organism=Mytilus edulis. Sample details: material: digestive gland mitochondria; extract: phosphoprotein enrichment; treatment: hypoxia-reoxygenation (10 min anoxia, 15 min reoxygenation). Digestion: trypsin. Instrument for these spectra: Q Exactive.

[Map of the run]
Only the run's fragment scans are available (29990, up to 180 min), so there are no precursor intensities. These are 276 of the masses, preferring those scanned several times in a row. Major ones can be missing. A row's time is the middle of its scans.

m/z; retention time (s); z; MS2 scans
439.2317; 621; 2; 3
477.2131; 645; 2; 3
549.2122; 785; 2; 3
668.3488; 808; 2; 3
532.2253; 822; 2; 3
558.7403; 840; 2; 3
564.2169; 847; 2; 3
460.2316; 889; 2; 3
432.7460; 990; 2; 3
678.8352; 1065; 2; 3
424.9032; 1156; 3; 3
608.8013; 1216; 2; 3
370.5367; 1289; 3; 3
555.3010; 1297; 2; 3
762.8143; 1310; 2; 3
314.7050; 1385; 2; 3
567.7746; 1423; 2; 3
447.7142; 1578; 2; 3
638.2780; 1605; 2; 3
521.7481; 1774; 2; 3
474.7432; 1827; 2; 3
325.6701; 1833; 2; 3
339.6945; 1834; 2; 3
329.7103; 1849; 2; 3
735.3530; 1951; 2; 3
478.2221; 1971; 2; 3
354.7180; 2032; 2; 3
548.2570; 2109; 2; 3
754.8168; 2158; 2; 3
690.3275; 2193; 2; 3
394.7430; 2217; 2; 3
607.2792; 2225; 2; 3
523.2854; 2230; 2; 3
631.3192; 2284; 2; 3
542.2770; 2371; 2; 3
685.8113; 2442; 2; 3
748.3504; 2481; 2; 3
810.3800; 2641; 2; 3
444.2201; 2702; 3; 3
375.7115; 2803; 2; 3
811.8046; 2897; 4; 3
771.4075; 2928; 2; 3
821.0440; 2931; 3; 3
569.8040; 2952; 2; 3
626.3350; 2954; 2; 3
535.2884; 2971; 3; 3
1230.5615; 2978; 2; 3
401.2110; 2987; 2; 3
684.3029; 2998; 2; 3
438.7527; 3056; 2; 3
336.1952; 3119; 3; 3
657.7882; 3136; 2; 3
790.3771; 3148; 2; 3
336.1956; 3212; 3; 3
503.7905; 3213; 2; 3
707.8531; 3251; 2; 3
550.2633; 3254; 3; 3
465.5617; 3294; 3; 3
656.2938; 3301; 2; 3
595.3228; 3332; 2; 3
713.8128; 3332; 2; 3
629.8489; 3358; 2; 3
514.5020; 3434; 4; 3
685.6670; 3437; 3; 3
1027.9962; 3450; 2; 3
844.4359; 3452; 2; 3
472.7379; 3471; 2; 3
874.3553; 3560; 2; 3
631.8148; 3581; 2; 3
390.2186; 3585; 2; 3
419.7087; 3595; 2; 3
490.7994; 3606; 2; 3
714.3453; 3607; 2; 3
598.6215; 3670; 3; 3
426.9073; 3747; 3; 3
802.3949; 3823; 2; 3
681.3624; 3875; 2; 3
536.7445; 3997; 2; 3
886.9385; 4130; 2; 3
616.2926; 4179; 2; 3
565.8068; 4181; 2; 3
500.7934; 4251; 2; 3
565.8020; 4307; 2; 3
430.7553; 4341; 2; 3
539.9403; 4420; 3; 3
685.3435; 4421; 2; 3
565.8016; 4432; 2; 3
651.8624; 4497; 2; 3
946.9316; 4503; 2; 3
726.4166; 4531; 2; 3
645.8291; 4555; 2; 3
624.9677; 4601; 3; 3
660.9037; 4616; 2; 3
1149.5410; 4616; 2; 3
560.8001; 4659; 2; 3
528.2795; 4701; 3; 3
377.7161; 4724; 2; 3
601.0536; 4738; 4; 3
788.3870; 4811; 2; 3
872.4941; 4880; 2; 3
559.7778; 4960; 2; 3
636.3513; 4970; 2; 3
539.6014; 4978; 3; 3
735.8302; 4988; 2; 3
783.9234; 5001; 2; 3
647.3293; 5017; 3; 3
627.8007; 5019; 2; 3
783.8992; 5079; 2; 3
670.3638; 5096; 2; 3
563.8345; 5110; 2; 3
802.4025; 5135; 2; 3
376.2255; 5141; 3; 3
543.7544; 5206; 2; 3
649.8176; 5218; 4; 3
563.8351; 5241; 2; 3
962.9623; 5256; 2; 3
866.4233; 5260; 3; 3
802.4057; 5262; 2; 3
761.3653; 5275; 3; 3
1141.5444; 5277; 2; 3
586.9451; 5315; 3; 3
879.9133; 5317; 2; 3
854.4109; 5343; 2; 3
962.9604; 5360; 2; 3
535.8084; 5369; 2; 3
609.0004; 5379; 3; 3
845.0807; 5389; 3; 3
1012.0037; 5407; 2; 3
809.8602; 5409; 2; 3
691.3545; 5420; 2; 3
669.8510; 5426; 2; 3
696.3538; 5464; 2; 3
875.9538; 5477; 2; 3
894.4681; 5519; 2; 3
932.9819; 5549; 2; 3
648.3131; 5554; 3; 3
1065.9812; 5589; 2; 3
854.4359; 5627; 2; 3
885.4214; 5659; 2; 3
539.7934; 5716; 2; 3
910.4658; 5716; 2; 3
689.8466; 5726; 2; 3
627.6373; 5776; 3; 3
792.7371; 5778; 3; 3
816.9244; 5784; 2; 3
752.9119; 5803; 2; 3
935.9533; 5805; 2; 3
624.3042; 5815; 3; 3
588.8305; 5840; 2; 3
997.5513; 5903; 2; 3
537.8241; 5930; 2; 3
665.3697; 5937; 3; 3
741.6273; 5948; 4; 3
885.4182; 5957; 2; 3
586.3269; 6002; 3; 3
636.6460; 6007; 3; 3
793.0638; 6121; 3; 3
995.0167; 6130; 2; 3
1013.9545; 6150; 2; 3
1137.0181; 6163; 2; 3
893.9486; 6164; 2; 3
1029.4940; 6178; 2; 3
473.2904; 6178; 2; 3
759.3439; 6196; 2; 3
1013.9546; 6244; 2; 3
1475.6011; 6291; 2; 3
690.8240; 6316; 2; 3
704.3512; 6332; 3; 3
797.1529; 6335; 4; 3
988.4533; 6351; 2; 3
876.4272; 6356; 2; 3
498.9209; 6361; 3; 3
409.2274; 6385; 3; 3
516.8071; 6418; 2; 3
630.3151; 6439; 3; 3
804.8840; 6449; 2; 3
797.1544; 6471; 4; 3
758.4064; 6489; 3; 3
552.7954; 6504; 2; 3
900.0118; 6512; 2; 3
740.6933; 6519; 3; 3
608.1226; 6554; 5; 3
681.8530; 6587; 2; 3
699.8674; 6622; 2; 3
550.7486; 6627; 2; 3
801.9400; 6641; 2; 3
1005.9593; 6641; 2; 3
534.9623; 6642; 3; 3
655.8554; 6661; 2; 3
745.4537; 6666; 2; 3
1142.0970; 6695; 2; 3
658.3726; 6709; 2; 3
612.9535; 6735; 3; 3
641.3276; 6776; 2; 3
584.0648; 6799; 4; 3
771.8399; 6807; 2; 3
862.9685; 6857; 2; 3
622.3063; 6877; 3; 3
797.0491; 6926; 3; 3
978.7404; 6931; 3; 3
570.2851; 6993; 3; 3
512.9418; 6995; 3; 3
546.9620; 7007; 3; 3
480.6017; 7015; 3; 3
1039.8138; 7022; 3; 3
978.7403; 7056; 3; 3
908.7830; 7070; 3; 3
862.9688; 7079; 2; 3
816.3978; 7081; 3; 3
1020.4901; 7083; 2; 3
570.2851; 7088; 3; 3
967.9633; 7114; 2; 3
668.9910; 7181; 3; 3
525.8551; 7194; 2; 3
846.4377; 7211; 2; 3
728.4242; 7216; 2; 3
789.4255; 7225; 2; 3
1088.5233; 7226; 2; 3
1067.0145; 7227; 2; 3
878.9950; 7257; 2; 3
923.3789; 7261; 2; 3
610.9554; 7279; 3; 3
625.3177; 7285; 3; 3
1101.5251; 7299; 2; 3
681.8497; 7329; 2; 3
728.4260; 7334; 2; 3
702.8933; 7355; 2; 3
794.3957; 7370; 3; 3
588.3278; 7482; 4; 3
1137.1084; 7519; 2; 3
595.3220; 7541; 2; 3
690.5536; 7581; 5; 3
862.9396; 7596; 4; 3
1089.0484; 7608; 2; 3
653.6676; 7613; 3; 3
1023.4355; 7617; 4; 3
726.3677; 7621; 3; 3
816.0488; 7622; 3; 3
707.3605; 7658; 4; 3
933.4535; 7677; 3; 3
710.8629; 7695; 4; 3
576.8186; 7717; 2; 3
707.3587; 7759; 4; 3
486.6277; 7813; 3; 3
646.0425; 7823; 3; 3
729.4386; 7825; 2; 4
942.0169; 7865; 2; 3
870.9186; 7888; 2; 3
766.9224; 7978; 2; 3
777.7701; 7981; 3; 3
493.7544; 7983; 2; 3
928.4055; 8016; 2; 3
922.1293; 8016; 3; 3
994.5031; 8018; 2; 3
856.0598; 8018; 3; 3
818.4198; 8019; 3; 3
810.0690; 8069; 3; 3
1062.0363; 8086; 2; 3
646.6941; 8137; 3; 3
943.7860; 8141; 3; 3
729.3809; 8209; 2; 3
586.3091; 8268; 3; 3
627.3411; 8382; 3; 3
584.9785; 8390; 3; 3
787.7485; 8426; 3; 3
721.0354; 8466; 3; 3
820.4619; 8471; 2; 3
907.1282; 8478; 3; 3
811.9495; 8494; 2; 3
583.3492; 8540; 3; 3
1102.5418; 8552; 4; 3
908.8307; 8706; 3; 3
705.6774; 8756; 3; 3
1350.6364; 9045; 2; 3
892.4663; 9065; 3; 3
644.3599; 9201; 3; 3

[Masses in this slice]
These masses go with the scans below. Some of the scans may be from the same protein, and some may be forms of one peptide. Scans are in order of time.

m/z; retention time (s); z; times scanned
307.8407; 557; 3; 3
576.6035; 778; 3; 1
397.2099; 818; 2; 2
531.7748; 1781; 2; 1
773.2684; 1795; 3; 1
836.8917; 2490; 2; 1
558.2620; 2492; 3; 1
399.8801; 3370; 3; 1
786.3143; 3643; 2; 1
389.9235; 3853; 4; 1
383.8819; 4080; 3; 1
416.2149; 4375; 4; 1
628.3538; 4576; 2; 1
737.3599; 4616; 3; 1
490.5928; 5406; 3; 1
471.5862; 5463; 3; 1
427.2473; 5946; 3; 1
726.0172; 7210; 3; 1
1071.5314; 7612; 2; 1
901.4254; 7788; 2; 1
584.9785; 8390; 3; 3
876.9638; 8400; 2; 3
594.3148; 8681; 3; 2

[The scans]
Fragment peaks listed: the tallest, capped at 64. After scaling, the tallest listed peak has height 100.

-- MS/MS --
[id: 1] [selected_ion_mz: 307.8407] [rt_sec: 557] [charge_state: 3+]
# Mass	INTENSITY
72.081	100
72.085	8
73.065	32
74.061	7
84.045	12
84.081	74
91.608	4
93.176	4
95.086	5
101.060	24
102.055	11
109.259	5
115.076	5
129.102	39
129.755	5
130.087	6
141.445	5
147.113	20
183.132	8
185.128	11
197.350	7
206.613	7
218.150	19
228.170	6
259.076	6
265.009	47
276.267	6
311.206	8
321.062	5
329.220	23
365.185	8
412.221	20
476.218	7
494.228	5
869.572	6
Peaks accounted for: imm(V) at 72.08, y1^2+ at 74.06, imm(E-H2O) at 84.05, imm(K-NH3) at 84.08, imm(E) at 102.06, y1-H2O at 129.10, y1-NH3 at 130.09, y1 at 147.11, y2 at 218.15, b2 at 228.17, b3-H2O at 311.21, b3 at 329.22, y3 at 365.19, y4-H2O at 476.22, y4 at 494.23
Assignment: KVTVEM[+15.9949]AK
Reliability: 99%
Lower-ranked matches: none found
Protein: Uncharacterized protein (MEDL_53270, A0A8S3UF80)

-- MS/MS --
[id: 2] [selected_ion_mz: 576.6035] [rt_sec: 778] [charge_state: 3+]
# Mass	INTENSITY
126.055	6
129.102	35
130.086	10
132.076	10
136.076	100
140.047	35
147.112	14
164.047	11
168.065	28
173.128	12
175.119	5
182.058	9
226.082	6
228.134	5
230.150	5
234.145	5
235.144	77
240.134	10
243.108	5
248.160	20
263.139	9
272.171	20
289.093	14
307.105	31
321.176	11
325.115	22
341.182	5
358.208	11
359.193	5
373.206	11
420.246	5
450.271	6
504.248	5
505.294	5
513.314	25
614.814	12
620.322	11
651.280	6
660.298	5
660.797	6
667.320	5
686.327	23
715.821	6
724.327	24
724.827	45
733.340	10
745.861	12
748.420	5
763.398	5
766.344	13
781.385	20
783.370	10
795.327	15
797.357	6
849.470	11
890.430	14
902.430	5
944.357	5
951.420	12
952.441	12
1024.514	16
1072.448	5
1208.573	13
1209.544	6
Peaks accounted for: y1-H2O at 129.10, y1-NH3 at 130.09, imm(Y) at 136.08, y1 at 147.11, internal VQ at 228.13, y2-H2O at 230.15, a2 at 235.14, y2 at 248.16, b2 at 263.14, y3-H2O at 359.19, y4 at 505.29, y5 at 620.32, y11-H2O^2+ at 660.30, y11-NH3^2+ at 660.80, y12-H2O^2+ at 724.33, y12-NH3^2+ at 724.83, y12^2+ at 733.34, y6 at 748.42, y7 at 849.47, y10 at 1208.57
Assignment: YVQEDDETKDKETK
Reliability: 99%
Lower-ranked matches: none found
Protein: NADH dehydrogenase [ubiquinone] 1 alpha subcomplex assembly factor 3 (MEDL_40076, A0A8S3T0F1)

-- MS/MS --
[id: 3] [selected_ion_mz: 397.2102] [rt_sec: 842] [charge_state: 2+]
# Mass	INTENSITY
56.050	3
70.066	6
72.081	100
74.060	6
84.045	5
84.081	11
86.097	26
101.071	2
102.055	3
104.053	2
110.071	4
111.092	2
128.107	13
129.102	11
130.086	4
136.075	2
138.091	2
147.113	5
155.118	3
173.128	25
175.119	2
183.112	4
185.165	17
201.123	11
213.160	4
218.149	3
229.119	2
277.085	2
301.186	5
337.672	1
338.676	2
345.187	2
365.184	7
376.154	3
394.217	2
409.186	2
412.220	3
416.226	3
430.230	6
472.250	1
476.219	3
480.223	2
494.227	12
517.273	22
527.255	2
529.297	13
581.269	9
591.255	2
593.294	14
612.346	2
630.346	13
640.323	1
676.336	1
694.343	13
Compared with scan 1, this peptide measures about 128.09 Da lighter. Recurring here: that scan's y1, y2, y3 and y4. Shifted by that mass: that scan's b3 to 201.12 (b2 here).
Peaks accounted for: imm(V) at 72.08, imm(T) at 74.06, imm(E-H2O) at 84.05, imm(K-NH3) at 84.08, imm(E) at 102.06, imm(M) at 104.05, y1-H2O at 129.10, y1-NH3 at 130.09, y1 at 147.11, a2 at 173.13, b2-H2O at 183.11, b2 at 201.12, y2 at 218.15, internal VE at 229.12, internal EM[+15.9949] at 277.09, y3-CH4SO at 301.19, y3 at 365.18, internal VEM[+15.9949] at 376.15, y4-CH4SO at 430.23, y4-H2O at 476.22, y4 at 494.23, y5-CH4SO at 529.30, y5 at 593.29, y6-CH4SO at 630.35, y6-H2O at 676.34, y6 at 694.34
Assignment: VTVEM[+15.9949]AK
Reliability: 99%
Lower-ranked matches: none found
Protein: Uncharacterized protein (MEDL_53270, A0A8S3UF80)

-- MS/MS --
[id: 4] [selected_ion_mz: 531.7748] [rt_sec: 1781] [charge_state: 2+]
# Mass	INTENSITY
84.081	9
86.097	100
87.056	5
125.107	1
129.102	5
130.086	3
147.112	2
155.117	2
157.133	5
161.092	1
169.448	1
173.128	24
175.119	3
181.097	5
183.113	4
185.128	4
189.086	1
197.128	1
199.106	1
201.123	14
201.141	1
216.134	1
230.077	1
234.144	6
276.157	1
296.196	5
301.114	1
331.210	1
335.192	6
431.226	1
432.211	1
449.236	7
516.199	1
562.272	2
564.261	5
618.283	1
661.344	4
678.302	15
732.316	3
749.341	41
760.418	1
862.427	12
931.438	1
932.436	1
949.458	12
Peaks accounted for: imm(K-NH3) at 84.08, imm(L/I) at 86.10, imm(N) at 87.06, y1-H2O at 129.10, y1-NH3 at 130.09, y1 at 147.11, internal IA-CO at 157.13, internal TS-CO at 161.09, a2 at 173.13, b2-H2O at 183.11, internal IA at 185.13, internal TS at 189.09, b2 at 201.12, y2-H2O at 216.13, internal ND at 230.08, y2 at 234.14, b3-H2O at 296.20, internal AND at 301.11, y3 at 335.19, y4-H2O at 431.23, y4-NH3 at 432.21, y4 at 449.24, y5 at 564.26, y6 at 678.30, y7-NH3 at 732.32, y7 at 749.34, y8 at 862.43, y9-H2O at 931.44, y9-NH3 at 932.44, y9 at 949.46
Assignment: LSIANDNTSK
Reliability: 99%
Lower-ranked matches: none found
Protein: Uncharacterized protein (MEDL_53270, A0A8S3UF80)

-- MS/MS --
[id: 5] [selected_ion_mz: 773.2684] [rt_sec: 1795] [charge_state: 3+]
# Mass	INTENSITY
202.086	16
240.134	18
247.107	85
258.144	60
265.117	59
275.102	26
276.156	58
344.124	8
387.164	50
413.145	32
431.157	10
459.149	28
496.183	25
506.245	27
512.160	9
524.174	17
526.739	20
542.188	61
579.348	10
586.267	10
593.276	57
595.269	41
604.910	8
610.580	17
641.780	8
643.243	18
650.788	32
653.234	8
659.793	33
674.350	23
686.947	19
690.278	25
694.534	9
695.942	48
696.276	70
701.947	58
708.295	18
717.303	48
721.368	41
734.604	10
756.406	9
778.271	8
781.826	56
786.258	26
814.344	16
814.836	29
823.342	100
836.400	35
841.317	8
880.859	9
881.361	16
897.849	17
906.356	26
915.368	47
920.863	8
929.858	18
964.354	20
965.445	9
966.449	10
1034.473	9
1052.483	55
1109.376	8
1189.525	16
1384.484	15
Peaks accounted for: no ion series assigned
Assignment: not identified

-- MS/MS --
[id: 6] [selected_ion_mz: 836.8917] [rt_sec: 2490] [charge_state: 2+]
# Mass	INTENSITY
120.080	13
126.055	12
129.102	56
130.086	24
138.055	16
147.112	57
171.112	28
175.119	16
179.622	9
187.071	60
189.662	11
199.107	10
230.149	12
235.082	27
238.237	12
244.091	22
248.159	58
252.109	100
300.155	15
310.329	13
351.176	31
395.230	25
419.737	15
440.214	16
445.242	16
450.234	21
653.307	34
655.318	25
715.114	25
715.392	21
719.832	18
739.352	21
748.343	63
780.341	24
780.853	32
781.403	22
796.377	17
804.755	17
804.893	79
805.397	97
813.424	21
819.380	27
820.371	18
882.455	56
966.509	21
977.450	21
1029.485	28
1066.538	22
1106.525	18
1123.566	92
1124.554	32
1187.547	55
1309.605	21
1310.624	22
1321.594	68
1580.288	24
Peaks accounted for: imm(F) at 120.08, y1-H2O at 129.10, y1-NH3 at 130.09, y1 at 147.11, b2 at 171.11, y2-H2O at 230.15, internal GEG at 244.09, y2 at 248.16, b3 at 300.16, y3 at 395.23, y5 at 653.31, y14-CH4SO^2+ at 748.34, y14^2+ at 780.34, y6 at 781.40, y7 at 882.46, y8 at 1029.49, y9-CH4SO at 1066.54, y10 at 1187.55
Assignment: LGEGEGTM[+15.9949]TKEEFTK
Reliability: 99%
Lower-ranked matches: none found
Protein: SNX5_6_32 (MEDL_42952, A0A8S3TJB8)

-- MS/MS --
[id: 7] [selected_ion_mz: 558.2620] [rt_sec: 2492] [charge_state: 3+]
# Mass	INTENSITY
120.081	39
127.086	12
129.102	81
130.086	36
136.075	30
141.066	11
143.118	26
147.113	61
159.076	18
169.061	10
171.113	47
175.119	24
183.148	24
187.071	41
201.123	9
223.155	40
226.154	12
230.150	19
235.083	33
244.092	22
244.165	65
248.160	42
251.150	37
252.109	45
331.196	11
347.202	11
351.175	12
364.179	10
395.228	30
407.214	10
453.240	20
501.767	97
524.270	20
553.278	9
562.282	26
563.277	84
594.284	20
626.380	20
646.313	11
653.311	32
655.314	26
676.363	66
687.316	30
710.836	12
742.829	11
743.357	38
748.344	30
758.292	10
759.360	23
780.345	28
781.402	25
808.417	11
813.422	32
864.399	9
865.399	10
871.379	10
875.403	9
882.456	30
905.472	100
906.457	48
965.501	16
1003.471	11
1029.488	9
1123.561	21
The same neutral mass as scan 6, at another charge and at about the same time. Shared peaks include that scan's y1, y2, y3, y5, y6, y7, y8 and y14^2+.
Peaks accounted for: imm(F) at 120.08, y1-H2O at 129.10, y1-NH3 at 130.09, a2 at 143.12, y1 at 147.11, b2 at 171.11, y2-H2O at 230.15, internal GEG at 244.09, y2 at 248.16, y3 at 395.23, y4 at 524.27, y10-CH4SO^2+ at 562.28, y10^2+ at 594.28, y5 at 653.31, y12-CH4SO^2+ at 655.31, y12^2+ at 687.32, y13-H2O^2+ at 742.83, y14-CH4SO^2+ at 748.34, y14^2+ at 780.35, y6 at 781.40, y7 at 882.46, y8 at 1029.49, y10-CH4SO at 1123.56
Assignment: LGEGEGTM[+15.9949]TKEEFTK
Reliability: 99%
Lower-ranked matches: none found
Protein: SNX5_6_32 (MEDL_42952, A0A8S3TJB8)

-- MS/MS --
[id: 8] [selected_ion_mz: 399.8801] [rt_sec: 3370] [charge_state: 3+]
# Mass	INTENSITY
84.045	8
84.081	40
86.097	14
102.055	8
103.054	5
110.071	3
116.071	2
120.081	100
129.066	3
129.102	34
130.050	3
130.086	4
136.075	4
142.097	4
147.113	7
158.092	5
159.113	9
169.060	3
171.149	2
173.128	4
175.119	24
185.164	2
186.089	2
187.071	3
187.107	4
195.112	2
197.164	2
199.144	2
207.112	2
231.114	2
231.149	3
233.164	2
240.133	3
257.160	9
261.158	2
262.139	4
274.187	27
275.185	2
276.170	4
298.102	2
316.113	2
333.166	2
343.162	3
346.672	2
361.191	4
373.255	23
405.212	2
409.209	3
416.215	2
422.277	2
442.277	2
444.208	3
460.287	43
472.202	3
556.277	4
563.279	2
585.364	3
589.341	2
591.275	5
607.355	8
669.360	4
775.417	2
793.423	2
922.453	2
Peaks accounted for: imm(E-H2O) at 84.05, imm(K-NH3) at 84.08, imm(E) at 102.06, imm(F) at 120.08, y1-NH3 at 158.09, internal SV-CO at 159.11, internal EG-H2O at 169.06, internal VV-CO at 171.15, y1 at 175.12, internal EG at 187.07, internal SV at 187.11, internal VV at 199.14, y2-NH3 at 257.16, y2 at 274.19, b2 at 276.17, internal EGE-H2O at 298.10, internal EGE at 316.11, y3 at 373.26, b3 at 405.21, y4-H2O at 442.28, internal KEGE at 444.21, y4 at 460.29, a5 at 563.28, y5-H2O at 589.34, b5 at 591.28, y5 at 607.36, y7 at 793.42, y8 at 922.45
Assignment: FKEGEFSVVR
Reliability: 99%
Lower-ranked matches: none found
Protein: SNX5_6_32 (MEDL_42952, A0A8S3TJB8)

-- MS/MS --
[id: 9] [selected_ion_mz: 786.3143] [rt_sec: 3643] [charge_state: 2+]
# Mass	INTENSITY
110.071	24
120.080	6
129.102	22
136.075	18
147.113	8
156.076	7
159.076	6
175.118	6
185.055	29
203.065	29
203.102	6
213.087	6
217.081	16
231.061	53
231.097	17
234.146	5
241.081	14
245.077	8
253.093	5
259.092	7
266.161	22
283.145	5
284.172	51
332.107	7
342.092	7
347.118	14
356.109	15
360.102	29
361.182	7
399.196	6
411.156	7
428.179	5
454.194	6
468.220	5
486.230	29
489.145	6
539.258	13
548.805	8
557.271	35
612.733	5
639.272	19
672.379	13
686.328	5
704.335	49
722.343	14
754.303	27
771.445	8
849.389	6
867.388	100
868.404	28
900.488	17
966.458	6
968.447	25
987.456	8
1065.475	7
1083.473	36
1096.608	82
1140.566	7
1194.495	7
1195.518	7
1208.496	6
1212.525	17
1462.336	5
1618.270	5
Peaks accounted for: imm(H) at 110.07, imm(F) at 120.08, y1-H2O at 129.10, imm(Y) at 136.08, y1 at 147.11, internal AS at 159.08, a2 at 203.07, internal DT at 217.08, b2 at 231.06, internal EE-CO at 231.10, internal EE-H2O at 241.08, internal DE at 245.08, internal DH at 253.09, internal EE at 259.09, y2-H2O at 266.16, y2 at 284.17, a3 at 332.11, b3-H2O at 342.09, b3 at 360.10, y3 at 399.20, y4-H2O at 468.22, y4 at 486.23, b4 at 489.15, y5-H2O at 539.26, y5 at 557.27, y6-H2O at 686.33, y6 at 704.34, y7-H2O at 849.39, y8 at 968.45, y9 at 1083.47, y10-H2O at 1194.50, y10 at 1212.53
Assignment: DDEEDTYFASDHK
Reliability: 99%
Lower-ranked matches: none found
Protein: Reticulon-like protein (MEDL_61993, A0A8S3UVX9)

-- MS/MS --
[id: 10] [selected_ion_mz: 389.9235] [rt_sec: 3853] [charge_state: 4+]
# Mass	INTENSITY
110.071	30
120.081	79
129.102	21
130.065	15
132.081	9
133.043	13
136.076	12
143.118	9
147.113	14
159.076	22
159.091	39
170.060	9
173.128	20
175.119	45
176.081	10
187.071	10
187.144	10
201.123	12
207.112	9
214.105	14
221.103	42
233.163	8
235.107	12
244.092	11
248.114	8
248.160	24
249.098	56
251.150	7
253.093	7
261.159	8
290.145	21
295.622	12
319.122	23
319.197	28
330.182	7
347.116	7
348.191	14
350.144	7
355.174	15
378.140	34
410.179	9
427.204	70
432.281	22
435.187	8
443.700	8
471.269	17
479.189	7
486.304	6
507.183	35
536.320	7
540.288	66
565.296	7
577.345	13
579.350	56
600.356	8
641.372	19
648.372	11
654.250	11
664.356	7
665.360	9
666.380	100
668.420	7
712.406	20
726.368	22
Peaks accounted for: imm(H) at 110.07, imm(F) at 120.08, imm(C(cam)) at 133.04, imm(W) at 159.09, y1 at 175.12, y3^2+ at 214.11, b2-H2O at 248.11, b2-NH3 at 249.10, internal LH at 251.15, internal HD at 253.09, y2 at 290.15, internal C[+57.0215]W-CO at 319.12, internal C[+57.0215]W at 347.12, y5-NH3^2+ at 355.17, b3-NH3 at 378.14, y3-NH3 at 410.18, y3 at 427.20, y6-NH3^2+ at 435.19, y6^2+ at 443.70, b4-NH3 at 507.18, y4 at 540.29, b5-NH3 at 654.25, y5 at 726.37
Assignment: QHEEFC[+57.0215]WLHDR
Reliability: 99%
Lower-ranked matches: none found
Protein: SNX5_6_32 (MEDL_42952, A0A8S3TJB8)

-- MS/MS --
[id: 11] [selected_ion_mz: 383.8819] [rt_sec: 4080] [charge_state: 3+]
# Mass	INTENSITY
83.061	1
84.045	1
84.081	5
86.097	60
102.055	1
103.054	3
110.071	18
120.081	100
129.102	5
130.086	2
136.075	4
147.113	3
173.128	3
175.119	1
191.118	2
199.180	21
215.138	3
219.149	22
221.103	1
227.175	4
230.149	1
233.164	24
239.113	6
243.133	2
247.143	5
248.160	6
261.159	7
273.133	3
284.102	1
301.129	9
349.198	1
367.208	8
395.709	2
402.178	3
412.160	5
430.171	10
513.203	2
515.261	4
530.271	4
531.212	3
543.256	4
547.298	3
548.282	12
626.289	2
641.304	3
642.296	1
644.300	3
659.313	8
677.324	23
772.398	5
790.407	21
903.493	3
Peaks accounted for: imm(E-H2O) at 84.05, imm(K-NH3) at 84.08, imm(L/I) at 86.10, imm(E) at 102.06, imm(H) at 110.07, imm(F) at 120.08, y1-H2O at 129.10, y1-NH3 at 130.09, imm(Y) at 136.08, y1 at 147.11, internal LI-CO at 199.18, internal IE-CO at 215.14, a2 at 219.15, internal HT-H2O at 221.10, internal LI at 227.18, y2-H2O at 230.15, internal FL-CO at 233.16, internal HT at 239.11, internal IE at 243.13, b2 at 247.14, y2 at 248.16, internal FL at 261.16, internal YH-CO at 273.13, internal YH at 301.13, y3-H2O at 367.21, y6^2+ at 395.71, internal YHT at 402.18, internal EYH-H2O at 412.16, internal EYH at 430.17, y4-H2O at 530.27, internal IEYH at 543.26, y4 at 548.28, y5-H2O at 659.31, y5 at 677.32, y6-H2O at 772.40, y6 at 790.41, y7 at 903.49
Assignment: VFLIEYHTK
Reliability: 99%
Lower-ranked matches: none found
Protein: SNX5_6_32 (MEDL_42952, A0A8S3TJB8)

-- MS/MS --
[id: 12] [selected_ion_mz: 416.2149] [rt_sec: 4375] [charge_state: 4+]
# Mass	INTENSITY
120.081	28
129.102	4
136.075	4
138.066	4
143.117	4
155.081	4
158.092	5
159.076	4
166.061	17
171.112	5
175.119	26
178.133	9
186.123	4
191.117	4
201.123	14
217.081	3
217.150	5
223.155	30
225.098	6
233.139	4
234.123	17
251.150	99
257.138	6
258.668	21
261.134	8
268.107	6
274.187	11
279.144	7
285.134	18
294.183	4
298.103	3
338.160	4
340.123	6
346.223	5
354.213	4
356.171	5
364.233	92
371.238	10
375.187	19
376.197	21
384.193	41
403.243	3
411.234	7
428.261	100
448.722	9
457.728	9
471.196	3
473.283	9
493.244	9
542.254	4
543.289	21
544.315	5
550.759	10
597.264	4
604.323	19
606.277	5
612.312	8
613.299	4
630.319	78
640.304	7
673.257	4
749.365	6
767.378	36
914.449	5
Peaks accounted for: imm(F) at 120.08, internal GP at 155.08, y1-NH3 at 158.09, y1 at 175.12, y3^2+ at 186.12, internal TD at 217.08, a2 at 223.16, internal HS at 225.10, b2-H2O at 233.14, b2 at 251.15, internal FH-CO at 257.14, y2 at 274.19, internal FH at 285.13, internal HSD at 340.12, b3-H2O at 346.22, y3-NH3 at 354.21, internal AFH at 356.17, b3 at 364.23, y3 at 371.24, y7-H2O^2+ at 375.19, y7^2+ at 384.19, y4-NH3 at 411.23, y4 at 428.26, y8-H2O^2+ at 448.72, y8^2+ at 457.73, internal DAFH at 471.20, y9^2+ at 493.24, y5 at 543.29, y10^2+ at 550.76, y6-H2O at 612.31, y6-NH3 at 613.30, y6 at 630.32, y7-H2O at 749.37, y7 at 767.38, y8 at 914.45
Assignment: LHLPTDAFHSDGPVR
Reliability: 99%
Lower-ranked matches: none found
Protein: Uncharacterized protein (MEDL_53270, A0A8S3UF80)

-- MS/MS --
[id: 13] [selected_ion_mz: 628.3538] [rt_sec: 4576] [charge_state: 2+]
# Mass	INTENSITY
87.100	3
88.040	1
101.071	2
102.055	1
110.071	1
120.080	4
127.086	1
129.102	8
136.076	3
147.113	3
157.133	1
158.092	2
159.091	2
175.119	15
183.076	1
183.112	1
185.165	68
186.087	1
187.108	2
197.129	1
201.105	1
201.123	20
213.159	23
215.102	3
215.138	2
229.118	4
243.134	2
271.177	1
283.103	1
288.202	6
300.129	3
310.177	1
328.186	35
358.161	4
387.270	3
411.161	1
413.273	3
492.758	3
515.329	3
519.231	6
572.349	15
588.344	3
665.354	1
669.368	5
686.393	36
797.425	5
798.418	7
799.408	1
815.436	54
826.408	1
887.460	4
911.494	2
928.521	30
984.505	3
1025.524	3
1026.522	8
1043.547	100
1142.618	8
Peaks accounted for: imm(D) at 88.04, imm(Q) at 101.07, imm(E) at 102.06, y1-NH3 at 158.09, y1 at 175.12, a2 at 185.17, internal GQ at 186.09, internal VD-CO at 187.11, internal DI-CO at 201.12, b2 at 213.16, internal VD at 215.10, internal IE-CO at 215.14, internal DI at 229.12, internal IE at 243.13, y2-NH3 at 271.18, y2 at 288.20, internal NGQ at 300.13, b3-H2O at 310.18, b3 at 328.19, internal DIE at 358.16, y3 at 387.27, y4 at 515.33, y5 at 572.35, y6-NH3 at 669.37, y6 at 686.39, y7-H2O at 797.43, y7 at 815.44, y8-NH3 at 911.49, y8 at 928.52, y9-NH3 at 1026.52, y9 at 1043.55, y10 at 1142.62
Assignment: LVDIENGQVLR
Reliability: 99%
Lower-ranked matches: none found
Protein: Uncharacterized protein (MEDL_53270, A0A8S3UF80)

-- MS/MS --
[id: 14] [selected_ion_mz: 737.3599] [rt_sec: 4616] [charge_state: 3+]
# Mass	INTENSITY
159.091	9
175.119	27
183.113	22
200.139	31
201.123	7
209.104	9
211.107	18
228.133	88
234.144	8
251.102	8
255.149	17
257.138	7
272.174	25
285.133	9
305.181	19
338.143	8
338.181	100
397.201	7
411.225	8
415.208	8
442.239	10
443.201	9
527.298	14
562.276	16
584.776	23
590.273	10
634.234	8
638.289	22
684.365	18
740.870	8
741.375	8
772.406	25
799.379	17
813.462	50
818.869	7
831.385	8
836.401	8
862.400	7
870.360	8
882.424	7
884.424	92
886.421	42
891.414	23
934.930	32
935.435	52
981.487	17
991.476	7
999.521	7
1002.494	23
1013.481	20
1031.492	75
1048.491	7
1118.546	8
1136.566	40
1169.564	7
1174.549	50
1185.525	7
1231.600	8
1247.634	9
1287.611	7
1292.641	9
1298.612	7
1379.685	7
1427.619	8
Peaks accounted for: no ion series assigned
Assignment: unidentified

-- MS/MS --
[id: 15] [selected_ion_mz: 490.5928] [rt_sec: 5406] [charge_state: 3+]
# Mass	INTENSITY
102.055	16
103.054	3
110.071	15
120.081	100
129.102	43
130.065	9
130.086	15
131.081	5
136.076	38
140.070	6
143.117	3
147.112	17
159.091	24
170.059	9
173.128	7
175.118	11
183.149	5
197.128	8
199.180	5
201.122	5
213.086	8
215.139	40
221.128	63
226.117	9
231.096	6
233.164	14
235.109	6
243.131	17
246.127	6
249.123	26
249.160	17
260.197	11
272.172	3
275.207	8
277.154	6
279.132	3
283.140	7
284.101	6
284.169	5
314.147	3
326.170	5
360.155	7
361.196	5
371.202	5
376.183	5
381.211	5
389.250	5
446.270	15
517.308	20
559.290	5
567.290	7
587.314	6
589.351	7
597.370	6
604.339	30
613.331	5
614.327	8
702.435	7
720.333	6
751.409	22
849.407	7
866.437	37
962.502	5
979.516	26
Peaks accounted for: imm(E) at 102.06, imm(F) at 120.08, y1-H2O at 129.10, y1-NH3 at 130.09, y1 at 147.11, internal ET-H2O at 213.09, a2 at 215.14, internal TF-CO at 221.13, internal ET at 231.10, internal FS at 235.11, b2 at 243.13, internal TF at 249.12, b3-H2O at 326.17, internal AGGK[+57.0215] at 371.20, internal FLD at 376.18, y3 at 389.25, y4 at 446.27, y5 at 517.31, y6-NH3 at 587.31, b5 at 604.34, y11^2+ at 614.33, y7 at 751.41, y8-NH3 at 849.41, b7 at 866.44, y9-NH3 at 962.50, y9 at 979.52
Assignment: LETFLDFSAGGK[+57.0215]K
Reliability: 60%
Lower-ranked matches: none found
Protein: Uncharacterized protein (MEDL_53270, A0A8S3UF80), if the peptide is right

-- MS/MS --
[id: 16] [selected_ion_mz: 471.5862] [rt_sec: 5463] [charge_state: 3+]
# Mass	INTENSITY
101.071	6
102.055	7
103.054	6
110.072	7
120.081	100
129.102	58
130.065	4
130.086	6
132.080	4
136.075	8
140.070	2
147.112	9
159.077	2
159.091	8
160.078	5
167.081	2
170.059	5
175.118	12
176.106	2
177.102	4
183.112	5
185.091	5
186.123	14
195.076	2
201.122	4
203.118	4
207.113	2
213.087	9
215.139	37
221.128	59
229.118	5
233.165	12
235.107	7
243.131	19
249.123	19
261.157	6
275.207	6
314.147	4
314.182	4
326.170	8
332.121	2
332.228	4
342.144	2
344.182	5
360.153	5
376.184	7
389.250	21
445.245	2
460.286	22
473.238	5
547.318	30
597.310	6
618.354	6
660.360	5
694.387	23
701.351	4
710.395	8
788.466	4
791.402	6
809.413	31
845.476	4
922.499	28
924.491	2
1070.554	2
Peaks accounted for: imm(E) at 102.06, imm(F) at 120.08, y1-H2O at 129.10, y1-NH3 at 130.09, y1 at 147.11, internal SA at 159.08, internal GK at 186.12, internal LD-CO at 201.12, internal FS-CO at 207.11, a2 at 215.14, internal TF-CO at 221.13, internal LD at 229.12, internal FL-CO at 233.17, internal FS at 235.11, b2 at 243.13, internal TF at 249.12, internal FL at 261.16, y2 at 275.21, internal AGGK at 314.18, b3-H2O at 326.17, y3 at 332.23, b3 at 344.18, internal FLD at 376.18, y4 at 389.25, y5 at 460.29, b4-H2O at 473.24, y6 at 547.32, y7 at 694.39, b6-H2O at 701.35, y8-H2O at 791.40, y8 at 809.41, y9 at 922.50
Assignment: LETFLDFSAGGKK
Reliability: 99%
Lower-ranked matches: none found
Protein: Uncharacterized protein (MEDL_53270, A0A8S3UF80)

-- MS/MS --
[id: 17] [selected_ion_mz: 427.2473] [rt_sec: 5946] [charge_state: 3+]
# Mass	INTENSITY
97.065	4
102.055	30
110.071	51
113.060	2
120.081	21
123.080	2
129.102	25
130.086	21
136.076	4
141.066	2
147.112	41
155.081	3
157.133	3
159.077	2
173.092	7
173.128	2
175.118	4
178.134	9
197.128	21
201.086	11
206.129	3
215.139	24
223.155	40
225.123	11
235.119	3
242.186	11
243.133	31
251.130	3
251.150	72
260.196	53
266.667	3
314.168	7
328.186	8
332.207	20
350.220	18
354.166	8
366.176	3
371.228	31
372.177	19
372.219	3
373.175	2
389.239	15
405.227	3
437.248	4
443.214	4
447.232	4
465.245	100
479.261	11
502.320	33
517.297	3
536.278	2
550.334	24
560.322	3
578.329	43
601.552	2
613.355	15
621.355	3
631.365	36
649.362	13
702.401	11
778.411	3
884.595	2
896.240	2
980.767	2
Peaks accounted for: imm(E) at 102.06, imm(H) at 110.07, y1-H2O at 129.10, y1-NH3 at 130.09, y1 at 147.11, internal AE-CO at 173.09, internal AE at 201.09, internal EL-CO at 215.14, a2 at 223.16, internal EL-H2O at 225.12, y2-H2O at 242.19, internal EL at 243.13, b2 at 251.15, y2 at 260.20, internal LAE at 314.17, internal LVD at 328.19, b3-H2O at 332.21, b3 at 350.22, internal ELE-H2O at 354.17, y3-H2O at 371.23, internal ELE at 372.18, y3 at 389.24, b8-H2O^2+ at 437.25, internal AELE at 443.21, b4-H2O at 447.23, b4 at 465.25, y4 at 502.32, a5 at 550.33, b5-H2O at 560.32, b5 at 578.33, y5-H2O at 613.36, y5 at 631.37, b6 at 649.36, y6 at 702.40, b7 at 778.41
Assignment: HLVDLAELELK
Reliability: 99%
Lower-ranked matches: none found
Protein: SNX5_6_32 (MEDL_42952, A0A8S3TJB8)

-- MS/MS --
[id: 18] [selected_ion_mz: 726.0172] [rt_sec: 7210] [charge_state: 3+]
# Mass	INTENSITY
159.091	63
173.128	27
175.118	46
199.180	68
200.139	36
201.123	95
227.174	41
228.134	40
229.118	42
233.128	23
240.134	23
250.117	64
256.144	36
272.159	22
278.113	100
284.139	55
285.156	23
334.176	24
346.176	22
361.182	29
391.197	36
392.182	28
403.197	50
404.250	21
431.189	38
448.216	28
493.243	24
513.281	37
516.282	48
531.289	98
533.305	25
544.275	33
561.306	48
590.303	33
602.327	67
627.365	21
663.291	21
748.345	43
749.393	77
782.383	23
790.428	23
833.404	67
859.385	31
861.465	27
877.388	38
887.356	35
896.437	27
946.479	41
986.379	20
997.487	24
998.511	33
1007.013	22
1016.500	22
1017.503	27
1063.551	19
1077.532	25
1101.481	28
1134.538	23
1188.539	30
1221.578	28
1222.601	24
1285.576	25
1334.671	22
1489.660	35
Peaks accounted for: no ion series assigned
Assignment: no peptide assigned

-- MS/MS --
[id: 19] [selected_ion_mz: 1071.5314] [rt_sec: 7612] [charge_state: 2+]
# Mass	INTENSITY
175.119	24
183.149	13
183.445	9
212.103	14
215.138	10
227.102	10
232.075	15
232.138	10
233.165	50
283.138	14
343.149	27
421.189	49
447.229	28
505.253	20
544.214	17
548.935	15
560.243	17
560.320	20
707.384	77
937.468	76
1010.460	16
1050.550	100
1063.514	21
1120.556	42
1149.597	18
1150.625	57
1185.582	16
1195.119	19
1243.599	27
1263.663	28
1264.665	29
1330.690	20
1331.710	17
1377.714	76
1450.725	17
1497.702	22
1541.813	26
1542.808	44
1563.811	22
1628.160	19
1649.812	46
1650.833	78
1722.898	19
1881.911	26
Peaks accounted for: no ion series assigned
Assignment: no peptide assigned

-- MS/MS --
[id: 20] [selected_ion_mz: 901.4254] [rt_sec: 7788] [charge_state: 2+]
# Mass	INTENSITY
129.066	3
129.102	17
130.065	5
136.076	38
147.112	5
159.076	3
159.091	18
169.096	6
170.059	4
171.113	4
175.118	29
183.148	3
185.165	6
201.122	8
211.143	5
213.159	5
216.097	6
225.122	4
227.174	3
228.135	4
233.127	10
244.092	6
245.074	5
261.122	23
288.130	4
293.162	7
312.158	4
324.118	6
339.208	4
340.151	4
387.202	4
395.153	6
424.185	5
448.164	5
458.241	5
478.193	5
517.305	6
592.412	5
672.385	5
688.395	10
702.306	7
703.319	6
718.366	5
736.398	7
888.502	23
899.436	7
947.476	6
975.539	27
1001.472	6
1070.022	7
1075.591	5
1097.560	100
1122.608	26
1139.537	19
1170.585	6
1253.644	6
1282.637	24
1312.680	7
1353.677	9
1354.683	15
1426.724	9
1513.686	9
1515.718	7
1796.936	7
Peaks accounted for: imm(W) at 159.09, y1 at 175.12, b2 at 288.13, b3 at 448.16, y6 at 688.40, y8 at 888.50, y9 at 975.54, y10 at 1122.61, y11 at 1282.64, y12 at 1353.68, y12 M+1 at 1354.68, y13 at 1513.69
Assignment: WTC[+57.0215]AC[+57.0215]FSSIASLIER selected as M+1
Reliability: 99%
Lower-ranked matches: none found
Protein: Uncharacterized protein (MEDL_53270, A0A8S3UF80)

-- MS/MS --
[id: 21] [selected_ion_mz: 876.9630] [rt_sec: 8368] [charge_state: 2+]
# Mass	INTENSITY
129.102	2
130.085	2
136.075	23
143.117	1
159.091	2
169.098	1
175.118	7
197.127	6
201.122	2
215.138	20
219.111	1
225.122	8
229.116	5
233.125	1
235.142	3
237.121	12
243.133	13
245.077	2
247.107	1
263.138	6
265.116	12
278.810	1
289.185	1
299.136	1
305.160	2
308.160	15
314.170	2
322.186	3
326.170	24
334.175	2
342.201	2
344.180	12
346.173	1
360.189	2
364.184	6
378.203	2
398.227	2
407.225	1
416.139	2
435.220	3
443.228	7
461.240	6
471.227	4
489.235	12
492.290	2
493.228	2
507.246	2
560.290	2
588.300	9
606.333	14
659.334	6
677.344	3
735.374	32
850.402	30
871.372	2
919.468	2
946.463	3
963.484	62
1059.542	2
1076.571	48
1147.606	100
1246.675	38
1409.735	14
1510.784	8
Peaks accounted for: imm(Y) at 136.08, y1 at 175.12, internal ID-CO at 201.12, a2 at 215.14, b2-H2O at 225.12, internal ID at 229.12, internal YV-CO at 235.14, internal TY-CO at 237.12, b2 at 243.13, internal DE at 245.08, internal TY-H2O at 247.11, internal YV at 263.14, internal TY at 265.12, y2-NH3 at 305.16, y2 at 322.19, b3-H2O at 326.17, internal YVA at 334.18, internal IID at 342.20, b3 at 344.18, internal TYV-H2O at 346.17, internal LTY-H2O at 360.19, internal TYV at 364.18, internal LTY at 378.20, internal DENG at 416.14, internal TYVA at 435.22, b4-H2O at 489.24, y4 at 492.29, b4 at 507.25, b5-H2O at 588.30, y5 at 606.33, b6-H2O at 659.33, b6 at 677.34, y6 at 735.37, y7 at 850.40, y8-NH3 at 946.46, y8 at 963.48, y9-NH3 at 1059.54, y9 at 1076.57, y11 at 1246.68, y12 at 1409.74, y13 at 1510.78
Assignment: ELTYVAIIDENGIFR
Reliability: 99%
Lower-ranked matches: none found
Protein: Uncharacterized protein (MEDL_53270, A0A8S3UF80)

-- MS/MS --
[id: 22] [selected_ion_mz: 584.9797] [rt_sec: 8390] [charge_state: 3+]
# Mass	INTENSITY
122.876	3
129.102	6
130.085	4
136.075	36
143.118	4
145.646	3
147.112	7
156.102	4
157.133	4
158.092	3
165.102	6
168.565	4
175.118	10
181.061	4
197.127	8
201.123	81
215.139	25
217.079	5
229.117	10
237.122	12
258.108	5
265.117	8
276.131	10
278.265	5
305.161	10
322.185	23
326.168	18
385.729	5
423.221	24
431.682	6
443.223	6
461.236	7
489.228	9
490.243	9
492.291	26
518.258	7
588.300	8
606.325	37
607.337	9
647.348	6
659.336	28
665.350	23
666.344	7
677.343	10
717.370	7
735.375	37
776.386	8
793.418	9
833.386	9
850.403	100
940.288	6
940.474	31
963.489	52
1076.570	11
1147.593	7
The same neutral mass as scan 21, in a different charge state and at about the same time. Shared peaks include that scan's b6, y1, y2, y4, y6, y7, y8 and y9.
Peaks accounted for: imm(Y) at 136.08, y1-NH3 at 158.09, y1 at 175.12, internal ID-CO at 201.12, a2 at 215.14, internal ID at 229.12, internal TY-CO at 237.12, internal TY at 265.12, y2-NH3 at 305.16, y2 at 322.19, b3-H2O at 326.17, b4-H2O at 489.23, y4 at 492.29, b5-H2O at 588.30, b6-H2O at 659.34, b6 at 677.34, y6-H2O at 717.37, y6 at 735.38, y7 at 850.40, y8 at 963.49, y9 at 1076.57, b10 at 1147.59
Assignment: ELTYVAIIDENGIFR
Reliability: 99%
Lower-ranked matches: none found
Protein: Uncharacterized protein (MEDL_53270, A0A8S3UF80)

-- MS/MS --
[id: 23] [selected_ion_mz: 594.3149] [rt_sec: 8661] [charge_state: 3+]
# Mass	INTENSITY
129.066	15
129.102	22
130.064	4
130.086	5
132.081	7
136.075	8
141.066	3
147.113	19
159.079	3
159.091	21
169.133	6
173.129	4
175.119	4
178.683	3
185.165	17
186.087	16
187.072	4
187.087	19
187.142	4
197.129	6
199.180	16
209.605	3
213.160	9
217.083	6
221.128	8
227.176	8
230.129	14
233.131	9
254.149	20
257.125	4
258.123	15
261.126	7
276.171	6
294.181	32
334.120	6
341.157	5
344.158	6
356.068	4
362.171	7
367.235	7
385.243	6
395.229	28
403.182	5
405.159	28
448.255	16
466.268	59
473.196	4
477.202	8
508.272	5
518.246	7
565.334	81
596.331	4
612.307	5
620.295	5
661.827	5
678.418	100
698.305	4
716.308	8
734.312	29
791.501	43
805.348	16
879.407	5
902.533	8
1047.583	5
Peaks accounted for: internal AG at 129.07, y1-H2O at 129.10, y1-NH3 at 130.09, y1 at 147.11, imm(W) at 159.09, internal IV-CO at 185.17, internal GQ at 186.09, internal DA at 187.07, internal II-CO at 199.18, internal IV at 213.16, internal TD at 217.08, internal II at 227.18, a2 at 230.13, internal M[+15.9949]I-CO at 233.13, internal AGQ at 257.13, b2 at 258.12, internal M[+15.9949]I at 261.13, y2-H2O at 276.17, y2 at 294.18, internal WM[+15.9949] at 334.12, b3-CH4SO at 341.16, internal M[+15.9949]IT at 362.17, internal IVAT at 385.24, y3 at 395.23, b3 at 405.16, y4-H2O at 448.26, y4 at 466.27, internal M[+15.9949]ITD at 477.20, b4 at 518.25, y5 at 565.33, y6 at 678.42, b6-H2O at 716.31, b6 at 734.31, y7 at 791.50, b7 at 805.35, y8-NH3 at 902.53
Assignment: AWM[+15.9949]ITDAGQIIVATFK
Reliability: 99%
Lower-ranked matches: none found
Protein: Uncharacterized protein (MEDL_53270, A0A8S3UF80)

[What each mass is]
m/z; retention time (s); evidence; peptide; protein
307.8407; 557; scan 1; KVTVEM[+15.9949]AK; Uncharacterized protein (A0A8S3UF80)
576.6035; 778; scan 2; YVQEDDETKDKETK; NADH dehydrogenase [ubiquinone] 1 alpha subcomplex assembly factor 3 (A0A8S3T0F1)
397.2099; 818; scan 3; VTVEM[+15.9949]AK; Uncharacterized protein (A0A8S3UF80)
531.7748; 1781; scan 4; LSIANDNTSK; Uncharacterized protein (A0A8S3UF80)
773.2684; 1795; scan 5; unknown; -
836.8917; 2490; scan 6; LGEGEGTM[+15.9949]TKEEFTK; SNX5_6_32 (A0A8S3TJB8)
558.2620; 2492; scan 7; LGEGEGTM[+15.9949]TKEEFTK; SNX5_6_32 (A0A8S3TJB8)
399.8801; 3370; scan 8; FKEGEFSVVR; SNX5_6_32 (A0A8S3TJB8)
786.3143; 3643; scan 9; DDEEDTYFASDHK; Reticulon-like protein (A0A8S3UVX9)
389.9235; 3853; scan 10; QHEEFC[+57.0215]WLHDR; SNX5_6_32 (A0A8S3TJB8)
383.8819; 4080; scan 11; VFLIEYHTK; SNX5_6_32 (A0A8S3TJB8)
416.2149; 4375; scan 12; LHLPTDAFHSDGPVR; Uncharacterized protein (A0A8S3UF80)
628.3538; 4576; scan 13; LVDIENGQVLR; Uncharacterized protein (A0A8S3UF80)
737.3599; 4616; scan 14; unknown; -
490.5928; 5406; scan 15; LETFLDFSAGGK[+57.0215]K (uncertain); Uncharacterized protein (A0A8S3UF80), if the peptide is right
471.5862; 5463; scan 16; LETFLDFSAGGKK; Uncharacterized protein (A0A8S3UF80)
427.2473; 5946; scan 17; HLVDLAELELK; SNX5_6_32 (A0A8S3TJB8)
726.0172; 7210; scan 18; unknown; -
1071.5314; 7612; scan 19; unknown; -
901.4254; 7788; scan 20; WTC[+57.0215]AC[+57.0215]FSSIASLIER selected as M+1; Uncharacterized protein (A0A8S3UF80)
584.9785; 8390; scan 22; ELTYVAIIDENGIFR; Uncharacterized protein (A0A8S3UF80)
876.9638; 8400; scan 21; ELTYVAIIDENGIFR; Uncharacterized protein (A0A8S3UF80)
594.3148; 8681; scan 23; AWM[+15.9949]ITDAGQIIVATFK; Uncharacterized protein (A0A8S3UF80)

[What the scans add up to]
- Scans 1, 3, 4, 12, 13, 16, 20, 21, 22 and 23: 9 peptides of Uncharacterized protein (MEDL_53270, A0A8S3UF80). These scans cover residues 181-191, 221-243, 268-282, 380-387, 391-420 and 430-445 of its 458 residues. Scan 15 may belong here too.
- Scans 6, 7, 8, 10, 11 and 17: 5 peptides of SNX5_6_32 (MEDL_42952, A0A8S3TJB8). These scans cover residues 327-347, 378-392, 483-491 and 644-654 of its 674 residues.